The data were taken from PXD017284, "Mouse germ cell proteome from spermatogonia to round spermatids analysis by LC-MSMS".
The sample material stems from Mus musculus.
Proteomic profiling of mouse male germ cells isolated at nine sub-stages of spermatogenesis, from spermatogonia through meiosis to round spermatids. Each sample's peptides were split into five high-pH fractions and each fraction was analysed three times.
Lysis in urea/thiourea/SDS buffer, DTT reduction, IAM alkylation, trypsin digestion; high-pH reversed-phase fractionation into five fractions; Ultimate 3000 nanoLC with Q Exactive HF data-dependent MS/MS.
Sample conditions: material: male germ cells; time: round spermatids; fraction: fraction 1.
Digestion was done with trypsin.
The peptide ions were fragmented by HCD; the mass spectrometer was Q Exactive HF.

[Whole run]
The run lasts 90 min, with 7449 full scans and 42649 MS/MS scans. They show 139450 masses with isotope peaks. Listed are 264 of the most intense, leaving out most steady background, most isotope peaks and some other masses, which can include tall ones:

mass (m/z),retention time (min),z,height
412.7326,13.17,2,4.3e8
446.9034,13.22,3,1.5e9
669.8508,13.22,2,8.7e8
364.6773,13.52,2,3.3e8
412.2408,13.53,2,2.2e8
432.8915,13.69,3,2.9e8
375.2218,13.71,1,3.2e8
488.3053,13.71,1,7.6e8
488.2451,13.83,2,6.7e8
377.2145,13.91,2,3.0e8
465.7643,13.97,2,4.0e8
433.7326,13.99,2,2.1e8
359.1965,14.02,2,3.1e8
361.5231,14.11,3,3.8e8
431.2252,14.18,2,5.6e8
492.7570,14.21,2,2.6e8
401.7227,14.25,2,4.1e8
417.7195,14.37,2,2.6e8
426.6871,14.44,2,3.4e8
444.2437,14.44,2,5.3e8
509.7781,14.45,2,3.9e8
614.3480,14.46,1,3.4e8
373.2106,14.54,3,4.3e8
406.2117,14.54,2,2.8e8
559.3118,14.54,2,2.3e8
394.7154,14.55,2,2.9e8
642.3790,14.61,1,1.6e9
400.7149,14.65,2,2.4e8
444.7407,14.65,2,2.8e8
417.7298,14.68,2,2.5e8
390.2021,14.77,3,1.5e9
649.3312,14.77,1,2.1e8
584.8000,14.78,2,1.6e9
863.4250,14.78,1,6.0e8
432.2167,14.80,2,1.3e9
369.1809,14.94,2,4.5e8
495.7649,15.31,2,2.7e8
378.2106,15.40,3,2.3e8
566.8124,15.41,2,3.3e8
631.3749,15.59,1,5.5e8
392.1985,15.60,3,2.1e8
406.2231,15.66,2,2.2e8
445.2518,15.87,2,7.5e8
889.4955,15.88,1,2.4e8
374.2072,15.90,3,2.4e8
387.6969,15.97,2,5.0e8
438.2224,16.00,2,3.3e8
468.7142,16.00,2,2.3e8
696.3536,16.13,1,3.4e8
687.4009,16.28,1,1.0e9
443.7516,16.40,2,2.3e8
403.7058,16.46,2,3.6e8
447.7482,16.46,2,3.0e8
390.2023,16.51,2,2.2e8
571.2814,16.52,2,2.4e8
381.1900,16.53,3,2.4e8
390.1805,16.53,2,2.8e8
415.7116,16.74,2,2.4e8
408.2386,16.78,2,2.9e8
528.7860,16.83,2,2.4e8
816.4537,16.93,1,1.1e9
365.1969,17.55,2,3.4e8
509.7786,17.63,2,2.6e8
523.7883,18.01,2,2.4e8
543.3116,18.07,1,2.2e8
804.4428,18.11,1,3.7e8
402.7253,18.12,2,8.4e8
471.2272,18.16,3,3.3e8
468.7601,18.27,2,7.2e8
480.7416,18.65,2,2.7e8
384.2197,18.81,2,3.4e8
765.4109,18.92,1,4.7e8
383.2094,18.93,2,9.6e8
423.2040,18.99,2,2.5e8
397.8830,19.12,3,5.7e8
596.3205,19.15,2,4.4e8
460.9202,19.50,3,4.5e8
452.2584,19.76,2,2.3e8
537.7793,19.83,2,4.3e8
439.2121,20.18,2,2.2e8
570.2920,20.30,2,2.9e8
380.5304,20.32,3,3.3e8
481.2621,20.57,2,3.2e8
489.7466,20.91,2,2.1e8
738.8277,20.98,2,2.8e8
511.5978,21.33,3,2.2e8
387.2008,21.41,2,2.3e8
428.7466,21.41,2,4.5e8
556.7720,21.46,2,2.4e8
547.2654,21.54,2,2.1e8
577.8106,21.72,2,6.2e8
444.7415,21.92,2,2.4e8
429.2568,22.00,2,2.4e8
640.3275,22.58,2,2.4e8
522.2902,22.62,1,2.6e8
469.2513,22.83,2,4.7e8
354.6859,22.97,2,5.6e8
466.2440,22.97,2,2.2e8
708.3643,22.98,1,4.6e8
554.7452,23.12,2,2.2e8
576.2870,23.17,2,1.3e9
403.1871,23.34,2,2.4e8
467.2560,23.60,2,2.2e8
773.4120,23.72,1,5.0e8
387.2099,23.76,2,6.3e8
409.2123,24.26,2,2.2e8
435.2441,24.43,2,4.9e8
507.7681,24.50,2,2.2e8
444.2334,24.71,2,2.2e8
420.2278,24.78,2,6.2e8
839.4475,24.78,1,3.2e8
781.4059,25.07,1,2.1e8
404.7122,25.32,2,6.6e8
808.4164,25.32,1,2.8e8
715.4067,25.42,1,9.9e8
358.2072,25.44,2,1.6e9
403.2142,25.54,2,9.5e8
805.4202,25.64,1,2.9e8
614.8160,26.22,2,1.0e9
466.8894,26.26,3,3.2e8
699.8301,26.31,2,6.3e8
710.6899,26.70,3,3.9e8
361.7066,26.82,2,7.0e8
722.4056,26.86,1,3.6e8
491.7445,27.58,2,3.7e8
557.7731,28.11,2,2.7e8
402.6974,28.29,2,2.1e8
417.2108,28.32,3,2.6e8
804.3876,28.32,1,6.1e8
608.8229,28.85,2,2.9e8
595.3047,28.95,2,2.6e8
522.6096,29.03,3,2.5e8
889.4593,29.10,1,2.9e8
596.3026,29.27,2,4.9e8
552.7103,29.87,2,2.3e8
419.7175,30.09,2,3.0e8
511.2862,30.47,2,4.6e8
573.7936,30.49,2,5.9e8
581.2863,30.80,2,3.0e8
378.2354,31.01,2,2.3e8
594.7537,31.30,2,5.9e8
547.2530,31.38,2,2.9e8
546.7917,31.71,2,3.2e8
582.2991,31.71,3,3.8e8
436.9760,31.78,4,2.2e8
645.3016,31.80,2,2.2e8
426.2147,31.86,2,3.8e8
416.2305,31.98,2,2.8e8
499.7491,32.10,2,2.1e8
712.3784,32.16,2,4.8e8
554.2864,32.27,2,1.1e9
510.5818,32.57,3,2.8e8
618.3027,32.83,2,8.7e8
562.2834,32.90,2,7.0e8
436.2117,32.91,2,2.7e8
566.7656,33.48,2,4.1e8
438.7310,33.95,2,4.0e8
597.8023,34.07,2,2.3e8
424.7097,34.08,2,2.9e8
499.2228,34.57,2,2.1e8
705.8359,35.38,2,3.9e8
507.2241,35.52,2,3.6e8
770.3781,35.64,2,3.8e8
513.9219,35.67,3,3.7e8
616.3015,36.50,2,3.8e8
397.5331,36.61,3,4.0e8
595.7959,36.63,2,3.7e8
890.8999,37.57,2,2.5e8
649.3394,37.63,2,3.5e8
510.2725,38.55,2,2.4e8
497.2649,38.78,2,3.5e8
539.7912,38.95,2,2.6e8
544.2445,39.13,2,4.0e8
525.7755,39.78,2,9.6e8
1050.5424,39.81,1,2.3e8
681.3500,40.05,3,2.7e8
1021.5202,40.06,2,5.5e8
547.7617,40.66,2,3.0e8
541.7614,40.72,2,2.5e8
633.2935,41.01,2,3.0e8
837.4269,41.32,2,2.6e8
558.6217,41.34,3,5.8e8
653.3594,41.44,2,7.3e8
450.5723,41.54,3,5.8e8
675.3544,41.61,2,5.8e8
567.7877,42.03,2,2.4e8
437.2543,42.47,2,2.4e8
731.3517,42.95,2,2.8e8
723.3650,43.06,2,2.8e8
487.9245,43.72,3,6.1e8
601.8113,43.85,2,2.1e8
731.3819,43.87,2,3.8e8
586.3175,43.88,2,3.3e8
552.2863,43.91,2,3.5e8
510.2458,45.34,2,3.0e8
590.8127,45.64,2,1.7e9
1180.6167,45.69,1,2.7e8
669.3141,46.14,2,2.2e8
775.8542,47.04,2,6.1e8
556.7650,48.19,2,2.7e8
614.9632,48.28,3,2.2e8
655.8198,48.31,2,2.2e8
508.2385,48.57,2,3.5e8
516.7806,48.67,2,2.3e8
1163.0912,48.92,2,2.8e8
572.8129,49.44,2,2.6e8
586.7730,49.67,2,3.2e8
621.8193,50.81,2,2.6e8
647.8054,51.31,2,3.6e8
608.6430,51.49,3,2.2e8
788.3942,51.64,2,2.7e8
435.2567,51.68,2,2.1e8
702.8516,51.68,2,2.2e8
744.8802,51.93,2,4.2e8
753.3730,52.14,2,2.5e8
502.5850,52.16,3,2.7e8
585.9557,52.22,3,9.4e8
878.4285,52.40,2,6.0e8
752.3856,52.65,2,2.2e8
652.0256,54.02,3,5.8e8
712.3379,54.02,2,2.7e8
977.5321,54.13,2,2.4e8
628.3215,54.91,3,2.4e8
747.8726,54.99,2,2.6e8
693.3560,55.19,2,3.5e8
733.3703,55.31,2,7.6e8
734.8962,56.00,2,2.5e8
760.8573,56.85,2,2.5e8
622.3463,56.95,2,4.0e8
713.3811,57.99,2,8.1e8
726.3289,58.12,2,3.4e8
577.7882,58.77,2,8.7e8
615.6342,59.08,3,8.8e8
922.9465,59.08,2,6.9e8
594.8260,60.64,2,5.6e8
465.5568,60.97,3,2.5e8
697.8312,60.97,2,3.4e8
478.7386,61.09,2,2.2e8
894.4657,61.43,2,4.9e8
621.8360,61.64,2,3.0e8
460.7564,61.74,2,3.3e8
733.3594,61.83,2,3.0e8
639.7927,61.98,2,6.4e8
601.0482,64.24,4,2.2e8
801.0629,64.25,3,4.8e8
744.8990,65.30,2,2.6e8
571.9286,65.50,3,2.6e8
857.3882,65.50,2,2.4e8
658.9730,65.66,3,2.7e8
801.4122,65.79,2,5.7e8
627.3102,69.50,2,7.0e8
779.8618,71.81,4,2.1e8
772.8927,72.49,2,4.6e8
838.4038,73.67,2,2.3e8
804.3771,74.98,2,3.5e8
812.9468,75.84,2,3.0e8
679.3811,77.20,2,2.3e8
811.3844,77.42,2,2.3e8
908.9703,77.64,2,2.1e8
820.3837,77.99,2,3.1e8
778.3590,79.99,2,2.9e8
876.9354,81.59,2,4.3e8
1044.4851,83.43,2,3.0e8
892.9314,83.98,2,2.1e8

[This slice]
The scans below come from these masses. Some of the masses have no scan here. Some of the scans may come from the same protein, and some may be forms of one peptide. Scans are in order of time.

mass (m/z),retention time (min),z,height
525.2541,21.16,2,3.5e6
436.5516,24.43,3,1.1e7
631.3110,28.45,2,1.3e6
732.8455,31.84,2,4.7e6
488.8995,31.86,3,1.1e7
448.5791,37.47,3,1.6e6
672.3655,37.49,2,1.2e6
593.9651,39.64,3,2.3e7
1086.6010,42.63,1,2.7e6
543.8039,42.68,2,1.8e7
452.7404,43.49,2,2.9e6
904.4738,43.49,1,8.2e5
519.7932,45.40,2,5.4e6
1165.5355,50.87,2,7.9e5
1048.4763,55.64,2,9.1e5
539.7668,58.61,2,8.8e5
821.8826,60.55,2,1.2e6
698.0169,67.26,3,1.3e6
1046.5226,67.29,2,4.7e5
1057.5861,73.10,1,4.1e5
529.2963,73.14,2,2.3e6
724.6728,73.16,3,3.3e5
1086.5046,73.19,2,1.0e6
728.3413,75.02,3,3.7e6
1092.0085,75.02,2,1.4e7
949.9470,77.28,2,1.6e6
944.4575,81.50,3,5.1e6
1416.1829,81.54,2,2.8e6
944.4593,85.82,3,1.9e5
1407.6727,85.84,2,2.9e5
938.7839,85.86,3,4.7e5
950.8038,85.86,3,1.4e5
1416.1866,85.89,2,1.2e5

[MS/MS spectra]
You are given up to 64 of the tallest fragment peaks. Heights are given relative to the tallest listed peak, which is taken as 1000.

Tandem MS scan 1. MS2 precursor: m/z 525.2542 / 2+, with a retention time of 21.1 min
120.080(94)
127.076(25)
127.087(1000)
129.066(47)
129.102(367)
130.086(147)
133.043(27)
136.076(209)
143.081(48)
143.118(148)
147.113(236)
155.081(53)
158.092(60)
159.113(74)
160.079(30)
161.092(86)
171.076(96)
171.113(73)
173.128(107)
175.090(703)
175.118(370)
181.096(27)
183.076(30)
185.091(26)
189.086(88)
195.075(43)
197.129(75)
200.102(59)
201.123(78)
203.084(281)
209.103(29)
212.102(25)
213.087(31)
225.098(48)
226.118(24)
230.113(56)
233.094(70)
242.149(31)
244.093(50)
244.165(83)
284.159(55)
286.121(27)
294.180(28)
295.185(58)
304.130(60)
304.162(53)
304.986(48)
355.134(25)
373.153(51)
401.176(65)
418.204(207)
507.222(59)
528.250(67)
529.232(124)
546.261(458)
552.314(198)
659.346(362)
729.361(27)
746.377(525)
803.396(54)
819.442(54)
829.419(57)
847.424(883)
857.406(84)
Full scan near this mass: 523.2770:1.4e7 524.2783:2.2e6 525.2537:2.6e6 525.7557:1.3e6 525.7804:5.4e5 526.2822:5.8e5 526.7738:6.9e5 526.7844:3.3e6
Leading candidate: AMTSLQNER
Estimated confidence: 99%
Protein: Golgb1 protein (Golgb1, B2RWW2)
Fragment annotation:
m/z 158.092: y(1)-NH3
m/z 161.092: TS-CO internal
m/z 171.076: TS-H2O internal
m/z 173.128: SL-CO internal
m/z 175.090: a(2)
m/z 175.118: y(1)
m/z 189.086: TS internal
m/z 201.123: SL internal
m/z 203.084: b(2)
m/z 233.094: MT internal
m/z 242.149: LQ internal
m/z 244.093: NE internal
m/z 286.121: b(3)-H2O
m/z 304.130: b(3)
m/z 304.162: y(2)
m/z 373.153: b(4)-H2O
m/z 401.176: y(3)-NH3
m/z 418.204: y(3)
m/z 528.250: y(4)-H2O
m/z 529.232: y(4)-NH3
m/z 546.261: y(4)
m/z 659.346: y(5)
m/z 746.377: y(6)
m/z 829.419: y(7)-H2O
m/z 847.424: y(7)

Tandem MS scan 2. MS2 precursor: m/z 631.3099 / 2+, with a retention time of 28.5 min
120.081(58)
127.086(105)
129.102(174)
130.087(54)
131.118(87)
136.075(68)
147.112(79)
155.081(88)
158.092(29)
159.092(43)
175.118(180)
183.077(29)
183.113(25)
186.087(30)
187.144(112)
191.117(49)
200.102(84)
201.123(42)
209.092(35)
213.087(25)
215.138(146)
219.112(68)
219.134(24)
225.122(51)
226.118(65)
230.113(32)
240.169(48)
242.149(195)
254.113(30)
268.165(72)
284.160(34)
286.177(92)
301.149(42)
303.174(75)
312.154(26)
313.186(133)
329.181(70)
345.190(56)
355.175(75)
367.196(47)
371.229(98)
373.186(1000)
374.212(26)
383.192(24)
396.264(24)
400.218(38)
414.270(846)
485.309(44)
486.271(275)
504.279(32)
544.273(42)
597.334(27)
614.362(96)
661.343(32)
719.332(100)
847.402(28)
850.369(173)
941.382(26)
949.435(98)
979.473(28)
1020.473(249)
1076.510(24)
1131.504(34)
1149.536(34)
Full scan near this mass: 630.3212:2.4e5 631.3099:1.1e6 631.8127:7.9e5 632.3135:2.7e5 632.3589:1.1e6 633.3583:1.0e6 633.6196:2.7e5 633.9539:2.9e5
Leading candidate: LQAVMSEEQAR
Estimated confidence: 99%
Protein: Ninein-like protein (Ninl, Q6ZQ12)
Fragment annotation:
m/z 158.092: y(1)-NH3
m/z 175.118: y(1)
m/z 225.122: b(2)-NH3
m/z 242.149: b(2)
m/z 313.186: b(3)
m/z 374.212: y(3)
m/z 719.332: y(6)
m/z 850.369: y(7)
m/z 949.435: y(8)
m/z 1020.473: y(9)
m/z 1131.504: y(10)-NH3

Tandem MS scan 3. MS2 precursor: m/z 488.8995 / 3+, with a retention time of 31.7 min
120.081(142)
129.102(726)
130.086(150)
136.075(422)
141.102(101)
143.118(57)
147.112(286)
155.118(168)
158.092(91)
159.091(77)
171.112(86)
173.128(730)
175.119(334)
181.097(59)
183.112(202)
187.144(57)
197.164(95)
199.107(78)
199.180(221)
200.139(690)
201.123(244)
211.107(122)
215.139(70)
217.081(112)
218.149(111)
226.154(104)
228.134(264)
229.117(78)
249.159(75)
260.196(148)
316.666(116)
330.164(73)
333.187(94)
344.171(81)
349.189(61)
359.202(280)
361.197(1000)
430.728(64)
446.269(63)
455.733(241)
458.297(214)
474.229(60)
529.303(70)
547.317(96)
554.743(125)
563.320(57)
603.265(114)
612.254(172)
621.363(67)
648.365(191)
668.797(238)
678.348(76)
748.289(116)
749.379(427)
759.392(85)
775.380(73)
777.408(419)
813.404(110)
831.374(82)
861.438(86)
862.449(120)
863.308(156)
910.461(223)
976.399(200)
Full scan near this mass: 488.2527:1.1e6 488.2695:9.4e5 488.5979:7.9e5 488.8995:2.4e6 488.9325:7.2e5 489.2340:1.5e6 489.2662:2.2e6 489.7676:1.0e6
Leading candidate: KLDEMTDRDWR
Estimated confidence: 99%
Protein: Probable ATP-dependent RNA helicase DDX23 (Ddx23, D3Z0M9)
Fragment annotation:
m/z 158.092: y(1)-NH3
m/z 159.091: imm W
m/z 175.119: y(1)
m/z 316.666: y(4)++
m/z 344.171: y(2)-NH3
m/z 361.197: y(2)
m/z 554.743: y(8)++
m/z 612.254: y(9)++
m/z 668.797: y(10)++
m/z 831.374: y(6)-NH3
Looks chimeric with: NLTPKPPIEDSPR, 3+, precursor 488.60. Ions: b(2) 228.134, y(3) 359.202, y(4) 474.229, y(7) 813.404, y(8) 910.461

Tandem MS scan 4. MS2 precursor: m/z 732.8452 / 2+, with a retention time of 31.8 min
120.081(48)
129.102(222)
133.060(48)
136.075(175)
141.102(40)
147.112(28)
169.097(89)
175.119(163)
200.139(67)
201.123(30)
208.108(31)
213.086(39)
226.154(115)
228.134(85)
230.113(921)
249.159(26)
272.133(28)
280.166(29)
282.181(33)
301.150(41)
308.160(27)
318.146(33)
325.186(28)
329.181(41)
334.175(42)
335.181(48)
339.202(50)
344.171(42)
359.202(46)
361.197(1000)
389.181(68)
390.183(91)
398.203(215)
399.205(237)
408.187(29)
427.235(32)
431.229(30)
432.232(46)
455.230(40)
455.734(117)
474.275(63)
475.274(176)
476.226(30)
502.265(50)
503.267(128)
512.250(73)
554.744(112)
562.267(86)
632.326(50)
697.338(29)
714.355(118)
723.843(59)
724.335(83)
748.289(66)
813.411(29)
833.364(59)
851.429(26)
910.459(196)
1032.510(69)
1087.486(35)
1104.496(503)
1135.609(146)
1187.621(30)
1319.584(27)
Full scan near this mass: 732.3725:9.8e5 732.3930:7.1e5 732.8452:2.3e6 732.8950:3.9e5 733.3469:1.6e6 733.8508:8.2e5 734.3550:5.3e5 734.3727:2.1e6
Same neutral mass as scan 3, at another charge and at about the same time. Shared peaks include that scan's y(1), y(2) and y(8)++.
Leading candidate: KLDEMTDRDWR
Estimated confidence: 99%
Protein: Probable ATP-dependent RNA helicase DDX23 (Ddx23, D3Z0M9)
Fragment annotation:
m/z 175.119: y(1)
m/z 339.202: b(3)-H2O
m/z 344.171: y(2)-NH3
m/z 361.197: y(2)
m/z 408.187: b(7)-H2O++
m/z 476.226: y(3)
m/z 554.744: y(8)++
m/z 632.326: y(4)
m/z 723.843: precursor-H2O++
m/z 724.335: precursor-NH3++
m/z 833.364: b(7)
m/z 1104.496: b(9)
Looks chimeric with: NLTPKPPIEDSPR, 2+, precursor 732.39. Ions: b(2) 228.134, b(3) 329.181, y(3) 359.202, y(7) 813.411, y(8) 910.459, y(10) 1135.609

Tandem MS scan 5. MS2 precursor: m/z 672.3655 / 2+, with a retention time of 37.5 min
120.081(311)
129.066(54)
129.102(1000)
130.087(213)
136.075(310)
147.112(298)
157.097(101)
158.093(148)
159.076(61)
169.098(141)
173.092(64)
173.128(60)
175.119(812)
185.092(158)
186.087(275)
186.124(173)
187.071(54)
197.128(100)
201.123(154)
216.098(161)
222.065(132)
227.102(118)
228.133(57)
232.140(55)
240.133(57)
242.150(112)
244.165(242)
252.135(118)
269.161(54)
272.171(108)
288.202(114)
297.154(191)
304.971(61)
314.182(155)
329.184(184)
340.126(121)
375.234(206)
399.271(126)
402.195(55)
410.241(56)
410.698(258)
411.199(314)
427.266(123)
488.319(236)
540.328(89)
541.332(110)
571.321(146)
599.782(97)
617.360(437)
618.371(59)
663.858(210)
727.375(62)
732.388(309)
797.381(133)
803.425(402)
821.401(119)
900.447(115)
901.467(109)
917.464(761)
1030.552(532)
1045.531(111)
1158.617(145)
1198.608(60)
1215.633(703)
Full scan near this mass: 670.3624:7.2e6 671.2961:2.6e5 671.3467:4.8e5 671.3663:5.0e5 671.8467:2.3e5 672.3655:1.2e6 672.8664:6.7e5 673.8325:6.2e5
Leading candidate: KGQLNADEISLR
Estimated confidence: 99%
Protein: Eukaryotic translation initiation factor 4 gamma 2 (Eif4g2, Q62448)
Fragment annotation:
m/z 158.093: y(1)-NH3
m/z 159.076: AD-CO internal
m/z 169.098: b(2)-NH3
m/z 173.128: IS-CO internal
m/z 175.119: y(1)
m/z 186.087: GQ internal
m/z 186.124: b(2)
m/z 187.071: AD internal
m/z 201.123: IS internal
m/z 228.133: LN internal
m/z 242.150: QL internal
m/z 288.202: y(2)
m/z 297.154: b(3)-NH3
m/z 314.182: b(3)
m/z 375.234: y(3)
m/z 399.271: a(4)
m/z 410.241: b(4)-NH3
m/z 427.266: b(4)
m/z 488.319: y(4)
m/z 617.360: y(5)
m/z 663.858: precursor-NH3++
m/z 727.375: b(7)
m/z 732.388: y(6)
m/z 803.425: y(7)
m/z 900.447: y(8)-NH3
m/z 917.464: y(8)
m/z 1030.552: y(9)
m/z 1158.617: y(10)
m/z 1198.608: y(11)-NH3
m/z 1215.633: y(11)

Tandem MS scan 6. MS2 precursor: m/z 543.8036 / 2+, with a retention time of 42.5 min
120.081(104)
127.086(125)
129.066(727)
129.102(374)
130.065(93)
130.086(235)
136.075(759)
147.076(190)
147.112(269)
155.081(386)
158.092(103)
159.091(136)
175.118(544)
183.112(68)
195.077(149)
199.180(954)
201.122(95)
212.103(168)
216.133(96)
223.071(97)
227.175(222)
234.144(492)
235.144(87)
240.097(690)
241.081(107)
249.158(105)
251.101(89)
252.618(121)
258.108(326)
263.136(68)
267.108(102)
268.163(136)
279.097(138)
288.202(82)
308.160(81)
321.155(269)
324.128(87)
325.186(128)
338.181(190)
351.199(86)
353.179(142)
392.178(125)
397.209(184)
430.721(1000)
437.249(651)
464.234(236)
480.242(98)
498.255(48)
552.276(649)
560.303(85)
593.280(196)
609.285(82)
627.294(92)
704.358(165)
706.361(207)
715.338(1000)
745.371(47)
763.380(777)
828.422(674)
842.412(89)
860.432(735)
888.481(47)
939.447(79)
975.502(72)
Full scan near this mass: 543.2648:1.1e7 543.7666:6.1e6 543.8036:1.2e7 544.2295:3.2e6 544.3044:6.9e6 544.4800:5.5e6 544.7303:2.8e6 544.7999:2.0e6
Leading candidate: LLPGLETESK
Estimated confidence: 99%
Protein: Dynein axonemal assembly factor 5 (Dnaaf5, B9EJR8)
Fragment annotation:
m/z 129.102: y(1)-H2O
m/z 130.086: y(1)-NH3
m/z 147.112: y(1)
m/z 199.180: a(2)
m/z 216.133: y(2)-H2O
m/z 227.175: b(2)
m/z 234.144: y(2)
m/z 268.163: LPG internal
m/z 397.209: PGLE internal
m/z 430.721: y(8)++
m/z 464.234: y(4)
m/z 498.255: PGLET internal
m/z 593.280: y(5)
m/z 627.294: PGLETE internal
m/z 706.361: y(6)
m/z 745.371: y(7)-H2O
m/z 763.380: y(7)
m/z 860.432: y(8)

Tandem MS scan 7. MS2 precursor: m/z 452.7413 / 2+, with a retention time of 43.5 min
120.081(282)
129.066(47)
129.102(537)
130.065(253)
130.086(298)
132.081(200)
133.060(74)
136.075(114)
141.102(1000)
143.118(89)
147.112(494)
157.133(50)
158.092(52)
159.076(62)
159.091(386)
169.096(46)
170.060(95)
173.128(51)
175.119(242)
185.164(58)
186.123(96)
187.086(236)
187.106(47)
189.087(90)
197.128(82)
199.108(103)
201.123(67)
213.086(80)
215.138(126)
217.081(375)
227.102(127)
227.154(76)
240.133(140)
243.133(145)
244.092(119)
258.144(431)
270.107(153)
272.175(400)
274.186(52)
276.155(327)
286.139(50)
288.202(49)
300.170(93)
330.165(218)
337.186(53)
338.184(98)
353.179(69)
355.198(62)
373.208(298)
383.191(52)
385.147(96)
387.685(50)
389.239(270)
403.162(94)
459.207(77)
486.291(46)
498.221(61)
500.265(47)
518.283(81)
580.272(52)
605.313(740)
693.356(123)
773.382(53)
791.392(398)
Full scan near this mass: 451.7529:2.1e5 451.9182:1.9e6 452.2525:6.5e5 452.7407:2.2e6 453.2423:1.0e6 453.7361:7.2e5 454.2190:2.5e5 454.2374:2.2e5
Leading candidate: LWSELEK
Estimated confidence: 99%
Protein: Golgb1 protein (Golgb1, B2RWW2)
Fragment annotation:
m/z 129.102: y(1)-H2O
m/z 130.086: y(1)-NH3
m/z 147.112: y(1)
m/z 159.091: imm W
m/z 258.144: y(2)-H2O
m/z 272.175: a(2)
m/z 276.155: y(2)
m/z 300.170: b(2)
m/z 330.165: SEL internal
m/z 385.147: WSE-H2O internal
m/z 387.685: y(6)-NH3++
m/z 389.239: y(3)
m/z 403.162: WSE internal
m/z 459.207: SELE internal
m/z 500.265: y(4)-H2O
m/z 518.283: y(4)
m/z 605.313: y(5)
m/z 773.382: y(6)-H2O
m/z 791.392: y(6)

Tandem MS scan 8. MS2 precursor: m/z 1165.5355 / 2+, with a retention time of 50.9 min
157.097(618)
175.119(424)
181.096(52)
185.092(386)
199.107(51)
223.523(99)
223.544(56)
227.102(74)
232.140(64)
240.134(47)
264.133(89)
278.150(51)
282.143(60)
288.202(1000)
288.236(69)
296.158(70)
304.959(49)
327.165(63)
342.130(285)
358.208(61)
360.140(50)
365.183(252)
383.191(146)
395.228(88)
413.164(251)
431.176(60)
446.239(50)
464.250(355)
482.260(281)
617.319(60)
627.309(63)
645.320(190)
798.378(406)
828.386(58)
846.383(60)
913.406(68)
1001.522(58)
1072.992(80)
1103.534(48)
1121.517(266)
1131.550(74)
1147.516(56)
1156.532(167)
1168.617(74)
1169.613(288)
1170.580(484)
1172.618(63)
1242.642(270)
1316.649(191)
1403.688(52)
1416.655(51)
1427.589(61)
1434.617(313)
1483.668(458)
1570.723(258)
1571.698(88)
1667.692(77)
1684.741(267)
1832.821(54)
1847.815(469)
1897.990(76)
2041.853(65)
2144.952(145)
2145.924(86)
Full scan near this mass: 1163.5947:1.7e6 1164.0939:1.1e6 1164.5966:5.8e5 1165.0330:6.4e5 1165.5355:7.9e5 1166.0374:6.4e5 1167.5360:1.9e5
Leading candidate: unidentified

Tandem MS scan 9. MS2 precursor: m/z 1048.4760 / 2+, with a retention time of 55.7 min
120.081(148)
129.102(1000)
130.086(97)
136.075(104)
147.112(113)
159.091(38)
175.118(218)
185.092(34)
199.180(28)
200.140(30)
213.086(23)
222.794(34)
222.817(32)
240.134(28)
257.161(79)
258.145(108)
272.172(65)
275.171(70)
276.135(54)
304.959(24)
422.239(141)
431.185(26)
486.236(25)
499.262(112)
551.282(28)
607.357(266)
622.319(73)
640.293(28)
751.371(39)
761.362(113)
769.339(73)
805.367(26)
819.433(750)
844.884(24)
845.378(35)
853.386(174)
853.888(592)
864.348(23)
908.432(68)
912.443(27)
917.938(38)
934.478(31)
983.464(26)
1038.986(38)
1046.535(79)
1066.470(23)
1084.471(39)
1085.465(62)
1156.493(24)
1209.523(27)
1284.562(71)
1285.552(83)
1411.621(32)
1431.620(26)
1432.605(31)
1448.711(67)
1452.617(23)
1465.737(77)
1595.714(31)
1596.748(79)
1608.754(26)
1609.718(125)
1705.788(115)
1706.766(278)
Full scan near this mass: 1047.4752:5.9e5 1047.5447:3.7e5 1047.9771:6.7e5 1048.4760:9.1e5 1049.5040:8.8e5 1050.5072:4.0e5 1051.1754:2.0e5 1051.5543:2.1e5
Leading candidate: EMKPPTSQ[+0.9840]EEWEAEFQK isolated at M+1
Estimated confidence: 70%
Other possibilities: EMKPPTSQEEWEAEFQK isolated at M+2 (20%)
Protein: Heme A synthase COX15 (Cox15, Q8BJ03)
Fragment annotation, assuming the first:
m/z 120.081: imm F
m/z 129.102: y(1)-H2O
m/z 130.086: y(1)-NH3
m/z 147.112: y(1)
m/z 159.091: imm W
m/z 257.161: y(2)-H2O
m/z 258.145: y(2)-NH3
m/z 275.171: y(2)
m/z 422.239: y(3)
m/z 486.236: b(4)
m/z 551.282: y(4)
m/z 622.319: y(5)
m/z 751.371: y(6)
m/z 805.367: y(13)++
m/z 844.884: y(14)-H2O++
m/z 845.378: y(14)-NH3++
m/z 853.888: y(14)++
m/z 917.938: y(15)++
m/z 983.464: y(16)++
m/z 1038.986: precursor-H2O++
m/z 1066.470: y(8)
m/z 1411.621: y(11)
m/z 1609.718: y(13)
m/z 1706.766: y(14)

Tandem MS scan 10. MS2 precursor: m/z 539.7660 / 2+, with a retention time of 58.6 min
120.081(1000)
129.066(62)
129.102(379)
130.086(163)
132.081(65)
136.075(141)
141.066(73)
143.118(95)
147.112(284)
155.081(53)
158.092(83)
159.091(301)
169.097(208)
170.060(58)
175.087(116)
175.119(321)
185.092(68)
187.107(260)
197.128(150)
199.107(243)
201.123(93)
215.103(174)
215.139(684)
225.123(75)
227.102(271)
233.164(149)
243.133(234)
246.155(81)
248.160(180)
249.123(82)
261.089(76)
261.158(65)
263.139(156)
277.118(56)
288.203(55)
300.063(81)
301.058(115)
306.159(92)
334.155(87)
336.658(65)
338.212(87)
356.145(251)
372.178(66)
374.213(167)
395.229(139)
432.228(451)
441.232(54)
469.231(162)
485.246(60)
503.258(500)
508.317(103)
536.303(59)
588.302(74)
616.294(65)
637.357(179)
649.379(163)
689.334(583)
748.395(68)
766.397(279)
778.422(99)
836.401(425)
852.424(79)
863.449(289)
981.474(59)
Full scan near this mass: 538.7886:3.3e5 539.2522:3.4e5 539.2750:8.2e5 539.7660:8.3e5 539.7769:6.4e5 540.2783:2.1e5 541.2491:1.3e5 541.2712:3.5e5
Leading candidate: ELFWEQAR
Estimated confidence: 99%
Protein: Ninein-like protein (Ninl, Q6ZQ12)
Fragment annotation:
m/z 120.081: imm F
m/z 158.092: y(1)-NH3
m/z 159.091: imm W
m/z 175.119: y(1)
m/z 215.139: a(2)
m/z 225.123: b(2)-H2O
m/z 243.133: b(2)
m/z 246.155: y(2)
m/z 336.658: y(5)-NH3++
m/z 374.213: y(3)
m/z 485.246: y(4)-H2O
m/z 503.258: y(4)
m/z 689.334: y(5)
m/z 836.401: y(6)

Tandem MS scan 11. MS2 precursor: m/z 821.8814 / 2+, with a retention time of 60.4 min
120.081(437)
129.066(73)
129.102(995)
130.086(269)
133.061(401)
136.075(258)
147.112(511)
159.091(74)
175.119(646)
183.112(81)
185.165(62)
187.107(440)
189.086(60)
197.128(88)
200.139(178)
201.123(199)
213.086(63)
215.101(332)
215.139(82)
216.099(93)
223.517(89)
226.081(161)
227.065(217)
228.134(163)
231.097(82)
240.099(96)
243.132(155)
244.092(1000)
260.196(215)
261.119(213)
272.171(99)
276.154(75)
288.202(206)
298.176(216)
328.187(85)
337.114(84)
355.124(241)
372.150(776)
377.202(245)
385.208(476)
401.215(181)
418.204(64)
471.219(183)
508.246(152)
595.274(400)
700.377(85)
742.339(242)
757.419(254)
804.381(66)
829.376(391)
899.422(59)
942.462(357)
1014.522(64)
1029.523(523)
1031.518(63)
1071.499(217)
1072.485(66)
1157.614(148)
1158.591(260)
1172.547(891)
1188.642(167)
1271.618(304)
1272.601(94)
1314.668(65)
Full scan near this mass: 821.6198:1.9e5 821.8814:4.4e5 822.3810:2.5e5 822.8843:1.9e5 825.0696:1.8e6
Leading candidate: DQQVTELSFSMTEK
Estimated confidence: 99%
Protein: Golgb1 protein (Golgb1, B2RWW2)
Fragment annotation:
m/z 120.081: imm F
m/z 129.102: y(1)-H2O
m/z 130.086: y(1)-NH3
m/z 147.112: y(1)
m/z 183.112: VT-H2O internal
m/z 200.139: QV-CO internal
m/z 201.123: VT internal
m/z 213.086: TE-H2O internal
m/z 215.139: EL-CO internal
m/z 216.099: a(2)
m/z 226.081: b(2)-H2O
m/z 227.065: b(2)-NH3
m/z 228.134: QV internal
m/z 231.097: TE internal
m/z 243.132: EL internal
m/z 244.092: b(2)
m/z 276.154: y(2)
m/z 355.124: b(3)-NH3
m/z 372.150: b(3)
m/z 377.202: y(3)
m/z 471.219: b(4)
m/z 508.246: y(4)
m/z 595.274: y(5)
m/z 742.339: y(6)
m/z 829.376: y(7)
m/z 942.462: y(8)
m/z 1071.499: y(9)
m/z 1172.547: y(10)
m/z 1271.618: y(11)

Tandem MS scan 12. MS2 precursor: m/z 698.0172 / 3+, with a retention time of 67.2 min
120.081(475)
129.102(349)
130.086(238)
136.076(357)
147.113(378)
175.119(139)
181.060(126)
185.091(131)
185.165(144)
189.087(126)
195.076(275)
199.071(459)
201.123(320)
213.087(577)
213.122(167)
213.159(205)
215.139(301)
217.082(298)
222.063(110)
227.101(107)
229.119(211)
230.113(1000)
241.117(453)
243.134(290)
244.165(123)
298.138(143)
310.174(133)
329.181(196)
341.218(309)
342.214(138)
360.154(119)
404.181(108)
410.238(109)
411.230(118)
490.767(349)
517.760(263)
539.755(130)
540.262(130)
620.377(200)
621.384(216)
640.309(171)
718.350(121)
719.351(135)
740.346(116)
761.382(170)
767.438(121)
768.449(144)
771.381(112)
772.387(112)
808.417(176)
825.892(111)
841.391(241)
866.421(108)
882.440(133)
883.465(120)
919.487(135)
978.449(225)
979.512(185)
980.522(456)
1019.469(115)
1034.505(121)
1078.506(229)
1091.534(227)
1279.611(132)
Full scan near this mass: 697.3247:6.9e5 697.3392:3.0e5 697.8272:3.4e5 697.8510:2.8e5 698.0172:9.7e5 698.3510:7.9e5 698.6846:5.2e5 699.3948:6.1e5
Leading candidate: TQVLELETSLHTAEETYK
Estimated confidence: 99%
Protein: Golgb1 protein (Golgb1, B2RWW2)
Fragment annotation:
m/z 129.102: y(1)-H2O
m/z 130.086: y(1)-NH3
m/z 136.076: imm Y
m/z 147.113: y(1)
m/z 213.087: b(2)-NH3
m/z 230.113: b(2)
m/z 310.174: y(2)
m/z 329.181: b(3)
m/z 341.218: QVL internal
m/z 540.262: y(4)
m/z 640.309: y(11)++
m/z 740.346: y(6)
m/z 761.382: y(13)++
m/z 825.892: y(14)++
m/z 841.391: y(7)
m/z 882.440: y(15)++
m/z 978.449: y(8)
m/z 1091.534: y(9)
m/z 1279.611: y(11)

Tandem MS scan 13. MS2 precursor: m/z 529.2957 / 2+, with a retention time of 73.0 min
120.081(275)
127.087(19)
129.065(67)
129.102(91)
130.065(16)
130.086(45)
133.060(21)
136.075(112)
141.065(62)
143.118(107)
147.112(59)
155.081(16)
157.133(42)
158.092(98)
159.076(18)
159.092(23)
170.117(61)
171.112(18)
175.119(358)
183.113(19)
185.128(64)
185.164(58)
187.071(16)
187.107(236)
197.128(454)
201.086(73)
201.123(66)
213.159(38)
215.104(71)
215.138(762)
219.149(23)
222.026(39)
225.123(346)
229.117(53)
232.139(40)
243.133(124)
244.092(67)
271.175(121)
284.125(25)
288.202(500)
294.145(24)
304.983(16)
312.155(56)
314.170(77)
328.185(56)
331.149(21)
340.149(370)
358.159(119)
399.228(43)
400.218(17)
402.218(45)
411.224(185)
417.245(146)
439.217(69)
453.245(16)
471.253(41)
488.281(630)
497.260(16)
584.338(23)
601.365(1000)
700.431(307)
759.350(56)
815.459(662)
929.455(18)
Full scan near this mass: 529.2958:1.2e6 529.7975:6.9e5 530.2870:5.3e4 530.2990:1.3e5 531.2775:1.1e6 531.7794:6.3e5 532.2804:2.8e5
Leading candidate: ELDVLAELR
Estimated confidence: 99%
Protein: Golgb1 protein (Golgb1, B2RWW2)
Fragment annotation:
m/z 157.133: LA-CO internal
m/z 158.092: y(1)-NH3
m/z 175.119: y(1)
m/z 185.128: LA internal
m/z 185.164: VL-CO internal
m/z 187.107: DV-CO internal
m/z 201.086: AE internal
m/z 201.123: LD-CO internal
m/z 213.159: VL internal
m/z 215.104: DV internal
m/z 215.138: a(2)
m/z 225.123: b(2)-H2O
m/z 229.117: LD internal
m/z 243.133: b(2)
m/z 271.175: y(2)-NH3
m/z 288.202: y(2)
m/z 314.170: LAE internal
m/z 328.185: LDV internal
m/z 340.149: b(3)-H2O
m/z 358.159: b(3)
m/z 400.218: y(3)-NH3
m/z 417.245: y(3)
m/z 439.217: b(4)-H2O
m/z 471.253: y(4)-NH3
m/z 488.281: y(4)
m/z 584.338: y(5)-NH3
m/z 601.365: y(5)
m/z 700.431: y(6)
m/z 815.459: y(7)

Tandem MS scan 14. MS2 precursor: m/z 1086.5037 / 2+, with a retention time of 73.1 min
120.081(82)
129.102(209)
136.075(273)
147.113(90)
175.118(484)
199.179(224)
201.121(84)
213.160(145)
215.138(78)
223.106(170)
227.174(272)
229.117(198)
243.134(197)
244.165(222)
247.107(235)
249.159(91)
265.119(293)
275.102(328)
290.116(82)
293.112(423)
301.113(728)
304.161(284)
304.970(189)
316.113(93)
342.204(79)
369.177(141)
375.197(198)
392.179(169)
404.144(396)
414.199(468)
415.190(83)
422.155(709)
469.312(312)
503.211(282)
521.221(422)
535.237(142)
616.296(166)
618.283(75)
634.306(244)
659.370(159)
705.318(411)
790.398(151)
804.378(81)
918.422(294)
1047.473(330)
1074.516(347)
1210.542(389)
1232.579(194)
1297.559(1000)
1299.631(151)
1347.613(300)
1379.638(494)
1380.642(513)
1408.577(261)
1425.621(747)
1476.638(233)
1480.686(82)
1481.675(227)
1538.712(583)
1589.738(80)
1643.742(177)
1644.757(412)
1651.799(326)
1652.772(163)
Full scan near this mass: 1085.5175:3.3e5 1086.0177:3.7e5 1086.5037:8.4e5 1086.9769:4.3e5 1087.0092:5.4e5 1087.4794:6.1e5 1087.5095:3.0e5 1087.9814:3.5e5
Leading candidate: EYEVLLQSYENVSNEAER
Estimated confidence: 99%
Protein: Golgb1 protein (Golgb1, B2RWW2)
Fragment annotation:
m/z 136.075: imm Y
m/z 175.118: y(1)
m/z 199.179: LL-CO internal
m/z 201.121: EV-CO internal
m/z 213.160: VL internal
m/z 227.174: LL internal
m/z 229.117: EV internal
m/z 265.119: a(2)
m/z 275.102: b(2)-H2O
m/z 293.112: b(2)
m/z 304.161: y(2)
m/z 342.204: EVL internal
m/z 375.197: y(3)
m/z 392.179: YEV internal
m/z 404.144: b(3)-H2O
m/z 415.190: NVSN internal
m/z 422.155: b(3)
m/z 503.211: b(4)-H2O
m/z 521.221: b(4)
m/z 616.296: b(5)-H2O
m/z 618.283: y(5)
m/z 634.306: b(5)
m/z 705.318: y(6)
m/z 804.378: y(7)
m/z 918.422: y(8)
m/z 1047.473: y(9)
m/z 1210.542: y(10)
m/z 1297.559: y(11)
m/z 1408.577: y(12)-NH3
m/z 1425.621: y(12)
m/z 1538.712: y(13)
m/z 1651.799: y(14)

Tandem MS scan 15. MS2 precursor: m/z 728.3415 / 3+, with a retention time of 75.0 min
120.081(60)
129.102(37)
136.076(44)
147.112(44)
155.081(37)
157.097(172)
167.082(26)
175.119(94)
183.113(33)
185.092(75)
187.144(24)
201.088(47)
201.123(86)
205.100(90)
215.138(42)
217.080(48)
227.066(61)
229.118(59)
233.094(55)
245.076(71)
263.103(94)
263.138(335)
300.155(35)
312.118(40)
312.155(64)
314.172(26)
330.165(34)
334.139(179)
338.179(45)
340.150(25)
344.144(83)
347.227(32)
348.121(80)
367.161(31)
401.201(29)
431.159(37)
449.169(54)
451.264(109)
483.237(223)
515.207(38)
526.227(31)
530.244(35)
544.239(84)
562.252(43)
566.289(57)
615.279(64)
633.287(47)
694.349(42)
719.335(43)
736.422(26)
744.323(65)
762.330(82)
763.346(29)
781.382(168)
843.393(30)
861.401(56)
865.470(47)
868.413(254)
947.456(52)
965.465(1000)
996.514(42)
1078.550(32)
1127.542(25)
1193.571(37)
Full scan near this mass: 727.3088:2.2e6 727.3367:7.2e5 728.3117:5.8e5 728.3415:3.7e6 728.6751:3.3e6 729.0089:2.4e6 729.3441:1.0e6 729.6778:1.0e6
Leading candidate: TMDTLAEVEDIPSSQDLYR
Estimated confidence: 99%
Protein: Dynein axonemal assembly factor 5 (Dnaaf5, B9EJR8)
Fragment annotation:
m/z 136.076: imm Y
m/z 157.097: PS-CO internal
m/z 167.082: PS-H2O internal
m/z 175.119: y(1)
m/z 185.092: PS internal
m/z 187.144: TL-CO internal
m/z 201.088: AE internal
m/z 201.123: EV-CO internal
m/z 205.100: a(2)
m/z 215.138: TL internal
m/z 217.080: DT internal
m/z 227.066: ED-H2O internal
m/z 229.118: EV internal
m/z 233.094: b(2)
m/z 245.076: ED internal
m/z 300.155: AEV internal
m/z 312.155: DTL-H2O internal
m/z 314.172: LAE internal
m/z 330.165: DTL internal
m/z 338.179: y(2)
m/z 344.144: VED internal
m/z 348.121: b(3)
m/z 401.201: DTLA internal
m/z 431.159: b(4)-H2O
m/z 449.169: b(4)
m/z 451.264: y(3)
m/z 483.237: y(8)++
m/z 515.207: PSSQD internal
m/z 544.239: b(5)-H2O
m/z 562.252: b(5)
m/z 566.289: y(4)
m/z 615.279: b(6)-H2O
m/z 633.287: b(6)
m/z 694.349: y(5)
m/z 744.323: b(7)-H2O
m/z 762.330: b(7)
m/z 781.382: y(6)
m/z 843.393: b(8)-H2O
m/z 861.401: b(8)
m/z 868.413: y(7)
m/z 947.456: y(8)-H2O
m/z 965.465: y(8)
m/z 1078.550: y(9)
m/z 1193.571: y(10)

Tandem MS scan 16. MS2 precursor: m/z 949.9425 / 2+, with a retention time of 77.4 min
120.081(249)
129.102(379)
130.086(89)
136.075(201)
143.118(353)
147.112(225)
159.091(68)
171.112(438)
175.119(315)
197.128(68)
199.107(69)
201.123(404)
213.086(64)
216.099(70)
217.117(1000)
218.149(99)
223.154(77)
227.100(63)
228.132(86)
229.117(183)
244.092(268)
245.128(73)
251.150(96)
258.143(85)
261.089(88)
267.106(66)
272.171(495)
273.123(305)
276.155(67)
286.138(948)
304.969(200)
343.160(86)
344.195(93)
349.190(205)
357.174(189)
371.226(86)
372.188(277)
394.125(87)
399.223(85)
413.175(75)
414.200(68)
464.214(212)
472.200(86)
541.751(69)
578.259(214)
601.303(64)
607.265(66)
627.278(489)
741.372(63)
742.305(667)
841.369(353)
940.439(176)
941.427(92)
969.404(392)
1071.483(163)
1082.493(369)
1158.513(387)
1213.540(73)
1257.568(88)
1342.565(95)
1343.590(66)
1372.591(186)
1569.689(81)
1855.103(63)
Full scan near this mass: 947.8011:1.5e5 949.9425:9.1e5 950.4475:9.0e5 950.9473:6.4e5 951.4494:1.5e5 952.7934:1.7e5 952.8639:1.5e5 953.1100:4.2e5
Leading candidate: GIDIQDVSMVVN[+0.9840]YDMAK
Estimated confidence: 99%
Protein: Probable ATP-dependent RNA helicase DDX23 (Ddx23, D3Z0M9)
Fragment annotation:
m/z 129.102: y(1)-H2O
m/z 130.086: y(1)-NH3
m/z 136.075: imm Y
m/z 143.118: a(2)
m/z 147.112: y(1)
m/z 171.112: b(2)
m/z 201.123: y(2)-NH3
m/z 216.099: QD-CO internal
m/z 218.149: y(2)
m/z 229.117: ID internal
m/z 244.092: QD internal
m/z 258.143: a(3)
m/z 286.138: b(3)
m/z 343.160: QDV internal
m/z 349.190: y(3)
m/z 357.174: DIQ internal
m/z 371.226: a(4)
m/z 394.125: N[+0.9840]YD internal
m/z 399.223: b(4)
m/z 464.214: y(4)
m/z 472.200: DIQD internal
m/z 627.278: y(5)
m/z 741.372: b(7)
m/z 742.305: y(6)
m/z 841.369: y(7)
m/z 940.439: y(8)
m/z 941.427: precursor-NH3++
m/z 1071.483: y(9)
m/z 1158.513: y(10)
m/z 1257.568: y(11)
m/z 1372.591: y(12)

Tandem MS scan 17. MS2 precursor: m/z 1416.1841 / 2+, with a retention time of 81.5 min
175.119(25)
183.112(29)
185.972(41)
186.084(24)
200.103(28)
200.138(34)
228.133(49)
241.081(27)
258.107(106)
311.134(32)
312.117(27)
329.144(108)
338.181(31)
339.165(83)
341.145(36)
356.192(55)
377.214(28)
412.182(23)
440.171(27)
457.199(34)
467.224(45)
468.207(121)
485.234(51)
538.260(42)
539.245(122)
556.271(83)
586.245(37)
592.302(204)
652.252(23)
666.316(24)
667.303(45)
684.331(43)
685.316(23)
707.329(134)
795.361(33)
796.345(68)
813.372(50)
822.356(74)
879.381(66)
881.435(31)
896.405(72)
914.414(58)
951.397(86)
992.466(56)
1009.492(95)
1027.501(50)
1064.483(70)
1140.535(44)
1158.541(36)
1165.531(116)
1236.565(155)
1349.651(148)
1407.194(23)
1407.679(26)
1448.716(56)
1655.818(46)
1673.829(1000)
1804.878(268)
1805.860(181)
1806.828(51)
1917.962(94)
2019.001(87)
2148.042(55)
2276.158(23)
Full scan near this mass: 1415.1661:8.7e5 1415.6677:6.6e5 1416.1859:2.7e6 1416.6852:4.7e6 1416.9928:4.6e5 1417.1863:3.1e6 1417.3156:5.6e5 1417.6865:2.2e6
Leading candidate: QVQEAQETLMPQVLATLEDDSQTTR
Estimated confidence: 99%
Protein: Dynein axonemal assembly factor 5 (Dnaaf5, B9EJR8)
Fragment annotation:
m/z 175.119: y(1)
m/z 200.103: AQ internal
m/z 200.138: a(2)
m/z 228.133: b(2)
m/z 258.107: QE internal
m/z 311.134: QEA-H2O internal
m/z 329.144: QEA internal
m/z 338.181: b(3)-H2O
m/z 339.165: b(3)-NH3
m/z 356.192: b(3)
m/z 377.214: y(3)
m/z 457.199: QEAQ internal
m/z 467.224: b(4)-H2O
m/z 468.207: b(4)-NH3
m/z 485.234: b(4)
m/z 538.260: b(5)-H2O
m/z 539.245: b(5)-NH3
m/z 556.271: b(5)
m/z 592.302: y(5)
m/z 666.316: b(6)-H2O
m/z 667.303: b(6)-NH3
m/z 684.331: b(6)
m/z 707.329: y(6)
m/z 795.361: b(7)-H2O
m/z 796.345: b(7)-NH3
m/z 813.372: b(7)
m/z 822.356: y(7)
m/z 896.405: b(8)-H2O
m/z 914.414: b(8)
m/z 951.397: y(8)
m/z 1009.492: b(9)-H2O
m/z 1027.501: b(9)
m/z 1064.483: y(9)
m/z 1140.535: b(10)-H2O
m/z 1158.541: b(10)
m/z 1165.531: y(10)
m/z 1236.565: y(11)
m/z 1349.651: y(12)
m/z 1407.679: precursor-NH3++
m/z 1448.716: y(13)
m/z 1655.818: y(15)-H2O
m/z 1673.829: y(15)
m/z 1804.878: y(16)
m/z 1917.962: y(17)
m/z 2019.001: y(18)
m/z 2148.042: y(19)

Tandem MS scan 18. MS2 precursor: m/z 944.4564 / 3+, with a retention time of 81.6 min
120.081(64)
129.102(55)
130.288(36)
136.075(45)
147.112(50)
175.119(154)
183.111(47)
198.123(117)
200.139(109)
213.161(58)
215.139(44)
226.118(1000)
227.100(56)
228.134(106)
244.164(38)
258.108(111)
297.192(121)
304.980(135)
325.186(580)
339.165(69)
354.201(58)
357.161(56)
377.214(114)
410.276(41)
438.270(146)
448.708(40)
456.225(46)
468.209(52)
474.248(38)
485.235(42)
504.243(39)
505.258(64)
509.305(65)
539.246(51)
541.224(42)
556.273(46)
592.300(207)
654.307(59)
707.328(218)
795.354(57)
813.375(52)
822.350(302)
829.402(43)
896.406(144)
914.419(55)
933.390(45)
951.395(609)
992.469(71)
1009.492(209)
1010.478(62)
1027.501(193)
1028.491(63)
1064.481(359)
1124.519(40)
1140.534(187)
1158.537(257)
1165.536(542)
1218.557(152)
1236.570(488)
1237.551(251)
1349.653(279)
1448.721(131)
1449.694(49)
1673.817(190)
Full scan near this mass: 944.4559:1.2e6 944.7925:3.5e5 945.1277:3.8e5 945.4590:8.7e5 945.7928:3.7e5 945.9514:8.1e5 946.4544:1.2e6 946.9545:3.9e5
Same neutral mass as scan 17, in a different charge state and at about the same time. Shared peaks include that scan's y(7), y(8), y(9), y(10), y(11), y(12), y(13) and y(15).
Leading candidate: QVQEAQETLMPQVLATLEDDSQTTR
Estimated confidence: 99%
Protein: Dynein axonemal assembly factor 5 (Dnaaf5, B9EJR8)
Fragment annotation:
m/z 175.119: y(1)
m/z 198.123: PQ-CO internal
m/z 200.139: a(2)
m/z 213.161: VL internal
m/z 215.139: TL internal
m/z 226.118: PQ internal
m/z 228.134: b(2)
m/z 258.108: QE internal
m/z 325.186: PQV internal
m/z 339.165: b(3)-NH3
m/z 357.161: MPQ internal
m/z 377.214: y(3)
m/z 438.270: PQVL internal
m/z 456.225: MPQV internal
m/z 468.209: b(4)-NH3
m/z 485.235: b(4)
m/z 509.305: PQVLA internal
m/z 539.246: b(5)-NH3
m/z 556.273: b(5)
m/z 592.300: y(5)
m/z 707.328: y(6)
m/z 795.354: b(7)-H2O
m/z 813.375: b(7)
m/z 822.350: y(7)
m/z 896.406: b(8)-H2O
m/z 914.419: b(8)
m/z 933.390: y(8)-H2O
m/z 951.395: y(8)
m/z 1009.492: b(9)-H2O
m/z 1010.478: b(9)-NH3
m/z 1027.501: b(9)
m/z 1064.481: y(9)
m/z 1140.534: b(10)-H2O
m/z 1158.537: b(10)
m/z 1165.536: y(10)
m/z 1218.557: y(11)-H2O
m/z 1236.570: y(11)
m/z 1349.653: y(12)
m/z 1448.721: y(13)
m/z 1673.817: y(15)

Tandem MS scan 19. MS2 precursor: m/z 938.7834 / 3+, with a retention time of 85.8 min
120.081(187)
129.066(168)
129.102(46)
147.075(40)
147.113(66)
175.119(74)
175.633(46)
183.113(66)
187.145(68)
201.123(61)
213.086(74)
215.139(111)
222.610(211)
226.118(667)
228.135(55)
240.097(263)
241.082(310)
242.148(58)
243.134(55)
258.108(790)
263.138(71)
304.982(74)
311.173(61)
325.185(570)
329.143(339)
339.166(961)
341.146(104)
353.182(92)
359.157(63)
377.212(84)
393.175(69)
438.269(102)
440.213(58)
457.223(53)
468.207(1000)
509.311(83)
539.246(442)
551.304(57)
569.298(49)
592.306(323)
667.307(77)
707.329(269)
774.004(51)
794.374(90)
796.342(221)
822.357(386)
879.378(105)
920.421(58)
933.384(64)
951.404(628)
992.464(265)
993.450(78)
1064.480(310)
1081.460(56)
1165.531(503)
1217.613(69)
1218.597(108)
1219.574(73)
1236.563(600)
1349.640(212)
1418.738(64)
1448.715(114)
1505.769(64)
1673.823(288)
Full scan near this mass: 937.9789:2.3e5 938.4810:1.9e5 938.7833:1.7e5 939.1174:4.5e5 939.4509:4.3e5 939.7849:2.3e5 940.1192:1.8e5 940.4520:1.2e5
Relative to scan 18, this peptide measures about 17.02 Da lighter. The peaks in common include scan 18's y(7), y(8), y(9), y(10), y(11), y(12), y(13) and y(15). Shifted by that mass: that scan's b(4) to 468.207, b(5) to 539.246, b(7) to 796.342.
Leading candidate: [-17.0265]-QVQEAQETLMPQVLATLEDDSQTTR
Estimated confidence: 98%
Protein: Dynein axonemal assembly factor 5 (Dnaaf5, B9EJR8)
Fragment annotation:
m/z 175.119: y(1)
m/z 183.113: a(2)
m/z 187.145: TL-CO internal
m/z 215.139: TL internal
m/z 226.118: PQ internal
m/z 228.135: VQ internal
m/z 240.097: QE-H2O internal
m/z 243.134: LE internal
m/z 258.108: QE internal
m/z 311.173: a(3)
m/z 325.185: PQV internal
m/z 329.143: QEA internal
m/z 339.166: b(3)
m/z 341.146: QET-H2O internal
m/z 359.157: QET internal
m/z 377.212: y(3)
m/z 438.269: PQVL internal
m/z 440.213: a(4)
m/z 468.207: b(4)
m/z 539.246: b(5)
m/z 592.306: y(5)
m/z 667.307: b(6)
m/z 707.329: y(6)
m/z 796.342: b(7)
m/z 822.357: y(7)
m/z 879.378: b(8)-H2O
m/z 933.384: y(8)-H2O
m/z 951.404: y(8)
m/z 992.464: b(9)-H2O
m/z 993.450: b(9)-NH3
m/z 1064.480: y(9)
m/z 1165.531: y(10)
m/z 1236.563: y(11)
m/z 1349.640: y(12)
m/z 1448.715: y(13)
m/z 1673.823: y(15)

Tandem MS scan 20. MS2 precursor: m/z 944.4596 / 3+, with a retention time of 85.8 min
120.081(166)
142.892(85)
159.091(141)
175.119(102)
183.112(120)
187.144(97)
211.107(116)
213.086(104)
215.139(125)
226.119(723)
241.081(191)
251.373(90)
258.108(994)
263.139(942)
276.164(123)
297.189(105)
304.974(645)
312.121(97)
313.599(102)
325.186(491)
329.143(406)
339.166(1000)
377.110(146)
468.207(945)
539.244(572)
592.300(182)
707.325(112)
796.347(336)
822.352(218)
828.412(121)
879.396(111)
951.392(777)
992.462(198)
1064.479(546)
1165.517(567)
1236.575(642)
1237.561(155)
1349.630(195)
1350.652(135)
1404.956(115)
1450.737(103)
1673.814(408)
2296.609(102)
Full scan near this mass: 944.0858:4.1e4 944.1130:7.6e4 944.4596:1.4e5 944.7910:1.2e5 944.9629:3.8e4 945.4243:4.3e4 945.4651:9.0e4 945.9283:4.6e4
The same neutral mass as scan 17, in a different charge state, but 4 min later. Shared peaks include scan 17's y(5), y(6), y(7), y(8), y(9), y(10), y(12) and y(15).
Leading candidate: QVQEAQETLMPQVLATLEDDSQTTR
Estimated confidence: 90%
Protein: Dynein axonemal assembly factor 5 (Dnaaf5, B9EJR8)
Fragment annotation:
m/z 175.119: y(1)
m/z 211.107: b(2)-NH3
m/z 226.119: PQ internal
m/z 258.108: QE internal
m/z 276.164: y(2)
m/z 325.186: PQV internal
m/z 329.143: QEA internal
m/z 339.166: b(3)-NH3
m/z 468.207: b(4)-NH3
m/z 539.244: b(5)-NH3
m/z 592.300: y(5)
m/z 707.325: y(6)
m/z 796.347: b(7)-NH3
m/z 822.352: y(7)
m/z 828.412: y(15)-H2O++
m/z 951.392: y(8)
m/z 1064.479: y(9)
m/z 1165.517: y(10)
m/z 1237.561: b(11)-H2O
m/z 1349.630: y(12)
m/z 1673.814: y(15)

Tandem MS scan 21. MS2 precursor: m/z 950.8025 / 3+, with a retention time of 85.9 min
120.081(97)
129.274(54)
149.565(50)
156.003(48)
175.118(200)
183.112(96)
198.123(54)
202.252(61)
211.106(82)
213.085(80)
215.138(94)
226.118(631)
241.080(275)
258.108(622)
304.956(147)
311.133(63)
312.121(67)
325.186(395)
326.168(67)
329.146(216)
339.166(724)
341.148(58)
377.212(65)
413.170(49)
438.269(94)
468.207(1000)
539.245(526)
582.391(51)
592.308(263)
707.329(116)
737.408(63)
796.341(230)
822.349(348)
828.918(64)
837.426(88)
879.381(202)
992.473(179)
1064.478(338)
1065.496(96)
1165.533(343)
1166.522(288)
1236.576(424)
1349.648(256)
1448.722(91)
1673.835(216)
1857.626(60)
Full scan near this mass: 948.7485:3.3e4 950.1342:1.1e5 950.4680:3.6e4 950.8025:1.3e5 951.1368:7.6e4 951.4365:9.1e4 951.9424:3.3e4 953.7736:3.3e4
Leading candidate: QVQEAQETLM[+15.9949]PQVLATLEDDSQTTR isolated at M+3
Estimated confidence: 75%
Other possibilities: Q[+0.9840]VQEAQETLM[+15.9949]PQVLATLEDDSQTTR isolated at M+2 (10%)
Protein: Dynein axonemal assembly factor 5 (Dnaaf5, B9EJR8)
Fragment annotation, assuming the first:
m/z 175.118: y(1)
m/z 198.123: PQ-CO internal
m/z 211.106: b(2)-NH3
m/z 215.138: TL internal
m/z 226.118: PQ internal
m/z 258.108: QE internal
m/z 311.133: QEA-H2O internal
m/z 325.186: PQV internal
m/z 329.146: QEA internal
m/z 339.166: b(3)-NH3
m/z 377.212: y(3)
m/z 438.269: PQVL internal
m/z 468.207: b(4)-NH3
m/z 539.245: b(5)-NH3
m/z 592.308: y(5)
m/z 707.329: y(6)
m/z 796.341: b(7)-NH3
m/z 822.349: y(7)
m/z 828.918: y(15)-NH3++
m/z 837.426: y(15)++
m/z 1064.478: y(9)
m/z 1165.533: y(10)
m/z 1236.576: y(11)
m/z 1349.648: y(12)
m/z 1448.722: y(13)
m/z 1673.835: y(15)

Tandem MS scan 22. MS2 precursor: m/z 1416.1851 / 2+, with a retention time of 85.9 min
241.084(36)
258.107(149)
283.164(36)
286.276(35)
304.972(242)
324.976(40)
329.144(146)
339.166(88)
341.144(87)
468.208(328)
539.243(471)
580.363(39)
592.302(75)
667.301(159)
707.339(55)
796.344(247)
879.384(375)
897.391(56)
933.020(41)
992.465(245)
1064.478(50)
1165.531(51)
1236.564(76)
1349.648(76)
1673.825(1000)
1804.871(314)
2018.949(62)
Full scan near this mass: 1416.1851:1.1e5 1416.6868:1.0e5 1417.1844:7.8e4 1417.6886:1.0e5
The same neutral mass as scan 20, in a different charge state and at about the same time. The peaks in common include that scan's y(5), y(9), y(10), y(12) and y(15).
Leading candidate: QVQEAQETLMPQVLATLEDDSQTTR
Estimated confidence: 90%
Protein: Dynein axonemal assembly factor 5 (Dnaaf5, B9EJR8)
Fragment annotation:
m/z 258.107: QE internal
m/z 329.144: QEA internal
m/z 339.166: b(3)-NH3
m/z 468.208: b(4)-NH3
m/z 539.243: b(5)-NH3
m/z 592.302: y(5)
m/z 667.301: b(6)-NH3
m/z 796.344: b(7)-NH3
m/z 897.391: b(8)-NH3
m/z 1064.478: y(9)
m/z 1165.531: y(10)
m/z 1236.564: y(11)
m/z 1349.648: y(12)
m/z 1673.825: y(15)
m/z 1804.871: y(16)

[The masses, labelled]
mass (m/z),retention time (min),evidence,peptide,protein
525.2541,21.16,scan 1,AMTSLQNER,Golgb1
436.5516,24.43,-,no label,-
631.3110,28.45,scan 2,LQAVMSEEQAR,Ninl
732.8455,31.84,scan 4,KLDEMTDRDWR,Ddx23
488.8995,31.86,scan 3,KLDEMTDRDWR,Ddx23
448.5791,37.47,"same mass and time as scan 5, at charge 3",KGQLNADEISLR,Eif4g2
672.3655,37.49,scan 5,KGQLNADEISLR,Eif4g2
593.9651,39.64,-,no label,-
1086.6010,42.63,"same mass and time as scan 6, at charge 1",LLPGLETESK,Dnaaf5
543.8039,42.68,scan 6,LLPGLETESK,Dnaaf5
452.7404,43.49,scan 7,LWSELEK,Golgb1
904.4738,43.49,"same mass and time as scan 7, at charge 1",LWSELEK,Golgb1
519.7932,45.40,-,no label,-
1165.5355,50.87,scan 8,no label,-
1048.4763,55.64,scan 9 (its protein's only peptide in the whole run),EMKPPTSQ[+0.9840]EEWEAEFQK isolated at M+1 (uncertain),Cox15 (rests on one peptide)
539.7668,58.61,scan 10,ELFWEQAR,Ninl
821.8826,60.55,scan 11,DQQVTELSFSMTEK,Golgb1
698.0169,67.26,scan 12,TQVLELETSLHTAEETYK,Golgb1
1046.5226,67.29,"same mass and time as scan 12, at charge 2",TQVLELETSLHTAEETYK,Golgb1
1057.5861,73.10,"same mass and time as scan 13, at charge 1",ELDVLAELR,Golgb1
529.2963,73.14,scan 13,ELDVLAELR,Golgb1
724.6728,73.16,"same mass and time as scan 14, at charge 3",EYEVLLQSYENVSNEAER,Golgb1
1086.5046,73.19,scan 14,EYEVLLQSYENVSNEAER,Golgb1
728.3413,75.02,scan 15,TMDTLAEVEDIPSSQDLYR,Dnaaf5
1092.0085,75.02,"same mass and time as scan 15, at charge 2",TMDTLAEVEDIPSSQDLYR,Dnaaf5
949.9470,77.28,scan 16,GIDIQDVSMVVN[+0.9840]YDMAK,Ddx23
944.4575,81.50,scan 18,QVQEAQETLMPQVLATLEDDSQTTR,Dnaaf5
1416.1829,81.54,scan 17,QVQEAQETLMPQVLATLEDDSQTTR,Dnaaf5
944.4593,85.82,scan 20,QVQEAQETLMPQVLATLEDDSQTTR,Dnaaf5
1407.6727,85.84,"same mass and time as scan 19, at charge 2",[-17.0265]-QVQEAQETLMPQVLATLEDDSQTTR,Dnaaf5
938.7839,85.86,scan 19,[-17.0265]-QVQEAQETLMPQVLATLEDDSQTTR,Dnaaf5
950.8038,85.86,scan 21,QVQEAQETLM[+15.9949]PQVLATLEDDSQTTR isolated at M+3 (uncertain),Dnaaf5
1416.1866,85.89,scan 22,QVQEAQETLMPQVLATLEDDSQTTR,Dnaaf5

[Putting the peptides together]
- Scans 1, 7, 11, 12, 13 and 14: 6 peptides of Golgb1 protein (Golgb1, B2RWW2). These scans cover residues 692-709, 756-764, 901-914, 1603-1620, 2816-2824 and 2827-2833 of its 3238 residues.
- Scans 2 and 10: 2 peptides of Ninein-like protein (Ninl, Q6ZQ12). These scans cover residues 458-465 and 817-827 of its 1394 residues.
- Scans 3, 4 and 16: 2 peptides of Probable ATP-dependent RNA helicase DDX23 (Ddx23, D3Z0M9). These scans cover residues 360-370 and 726-742 of its 819 residues.
- Scans 6, 15, 17, 18, 19, 20, 21 and 22: 3 peptides of Dynein axonemal assembly factor 5 (Dnaaf5, B9EJR8). These scans cover residues 31-40, 540-558 and 692-716 of its 853 residues.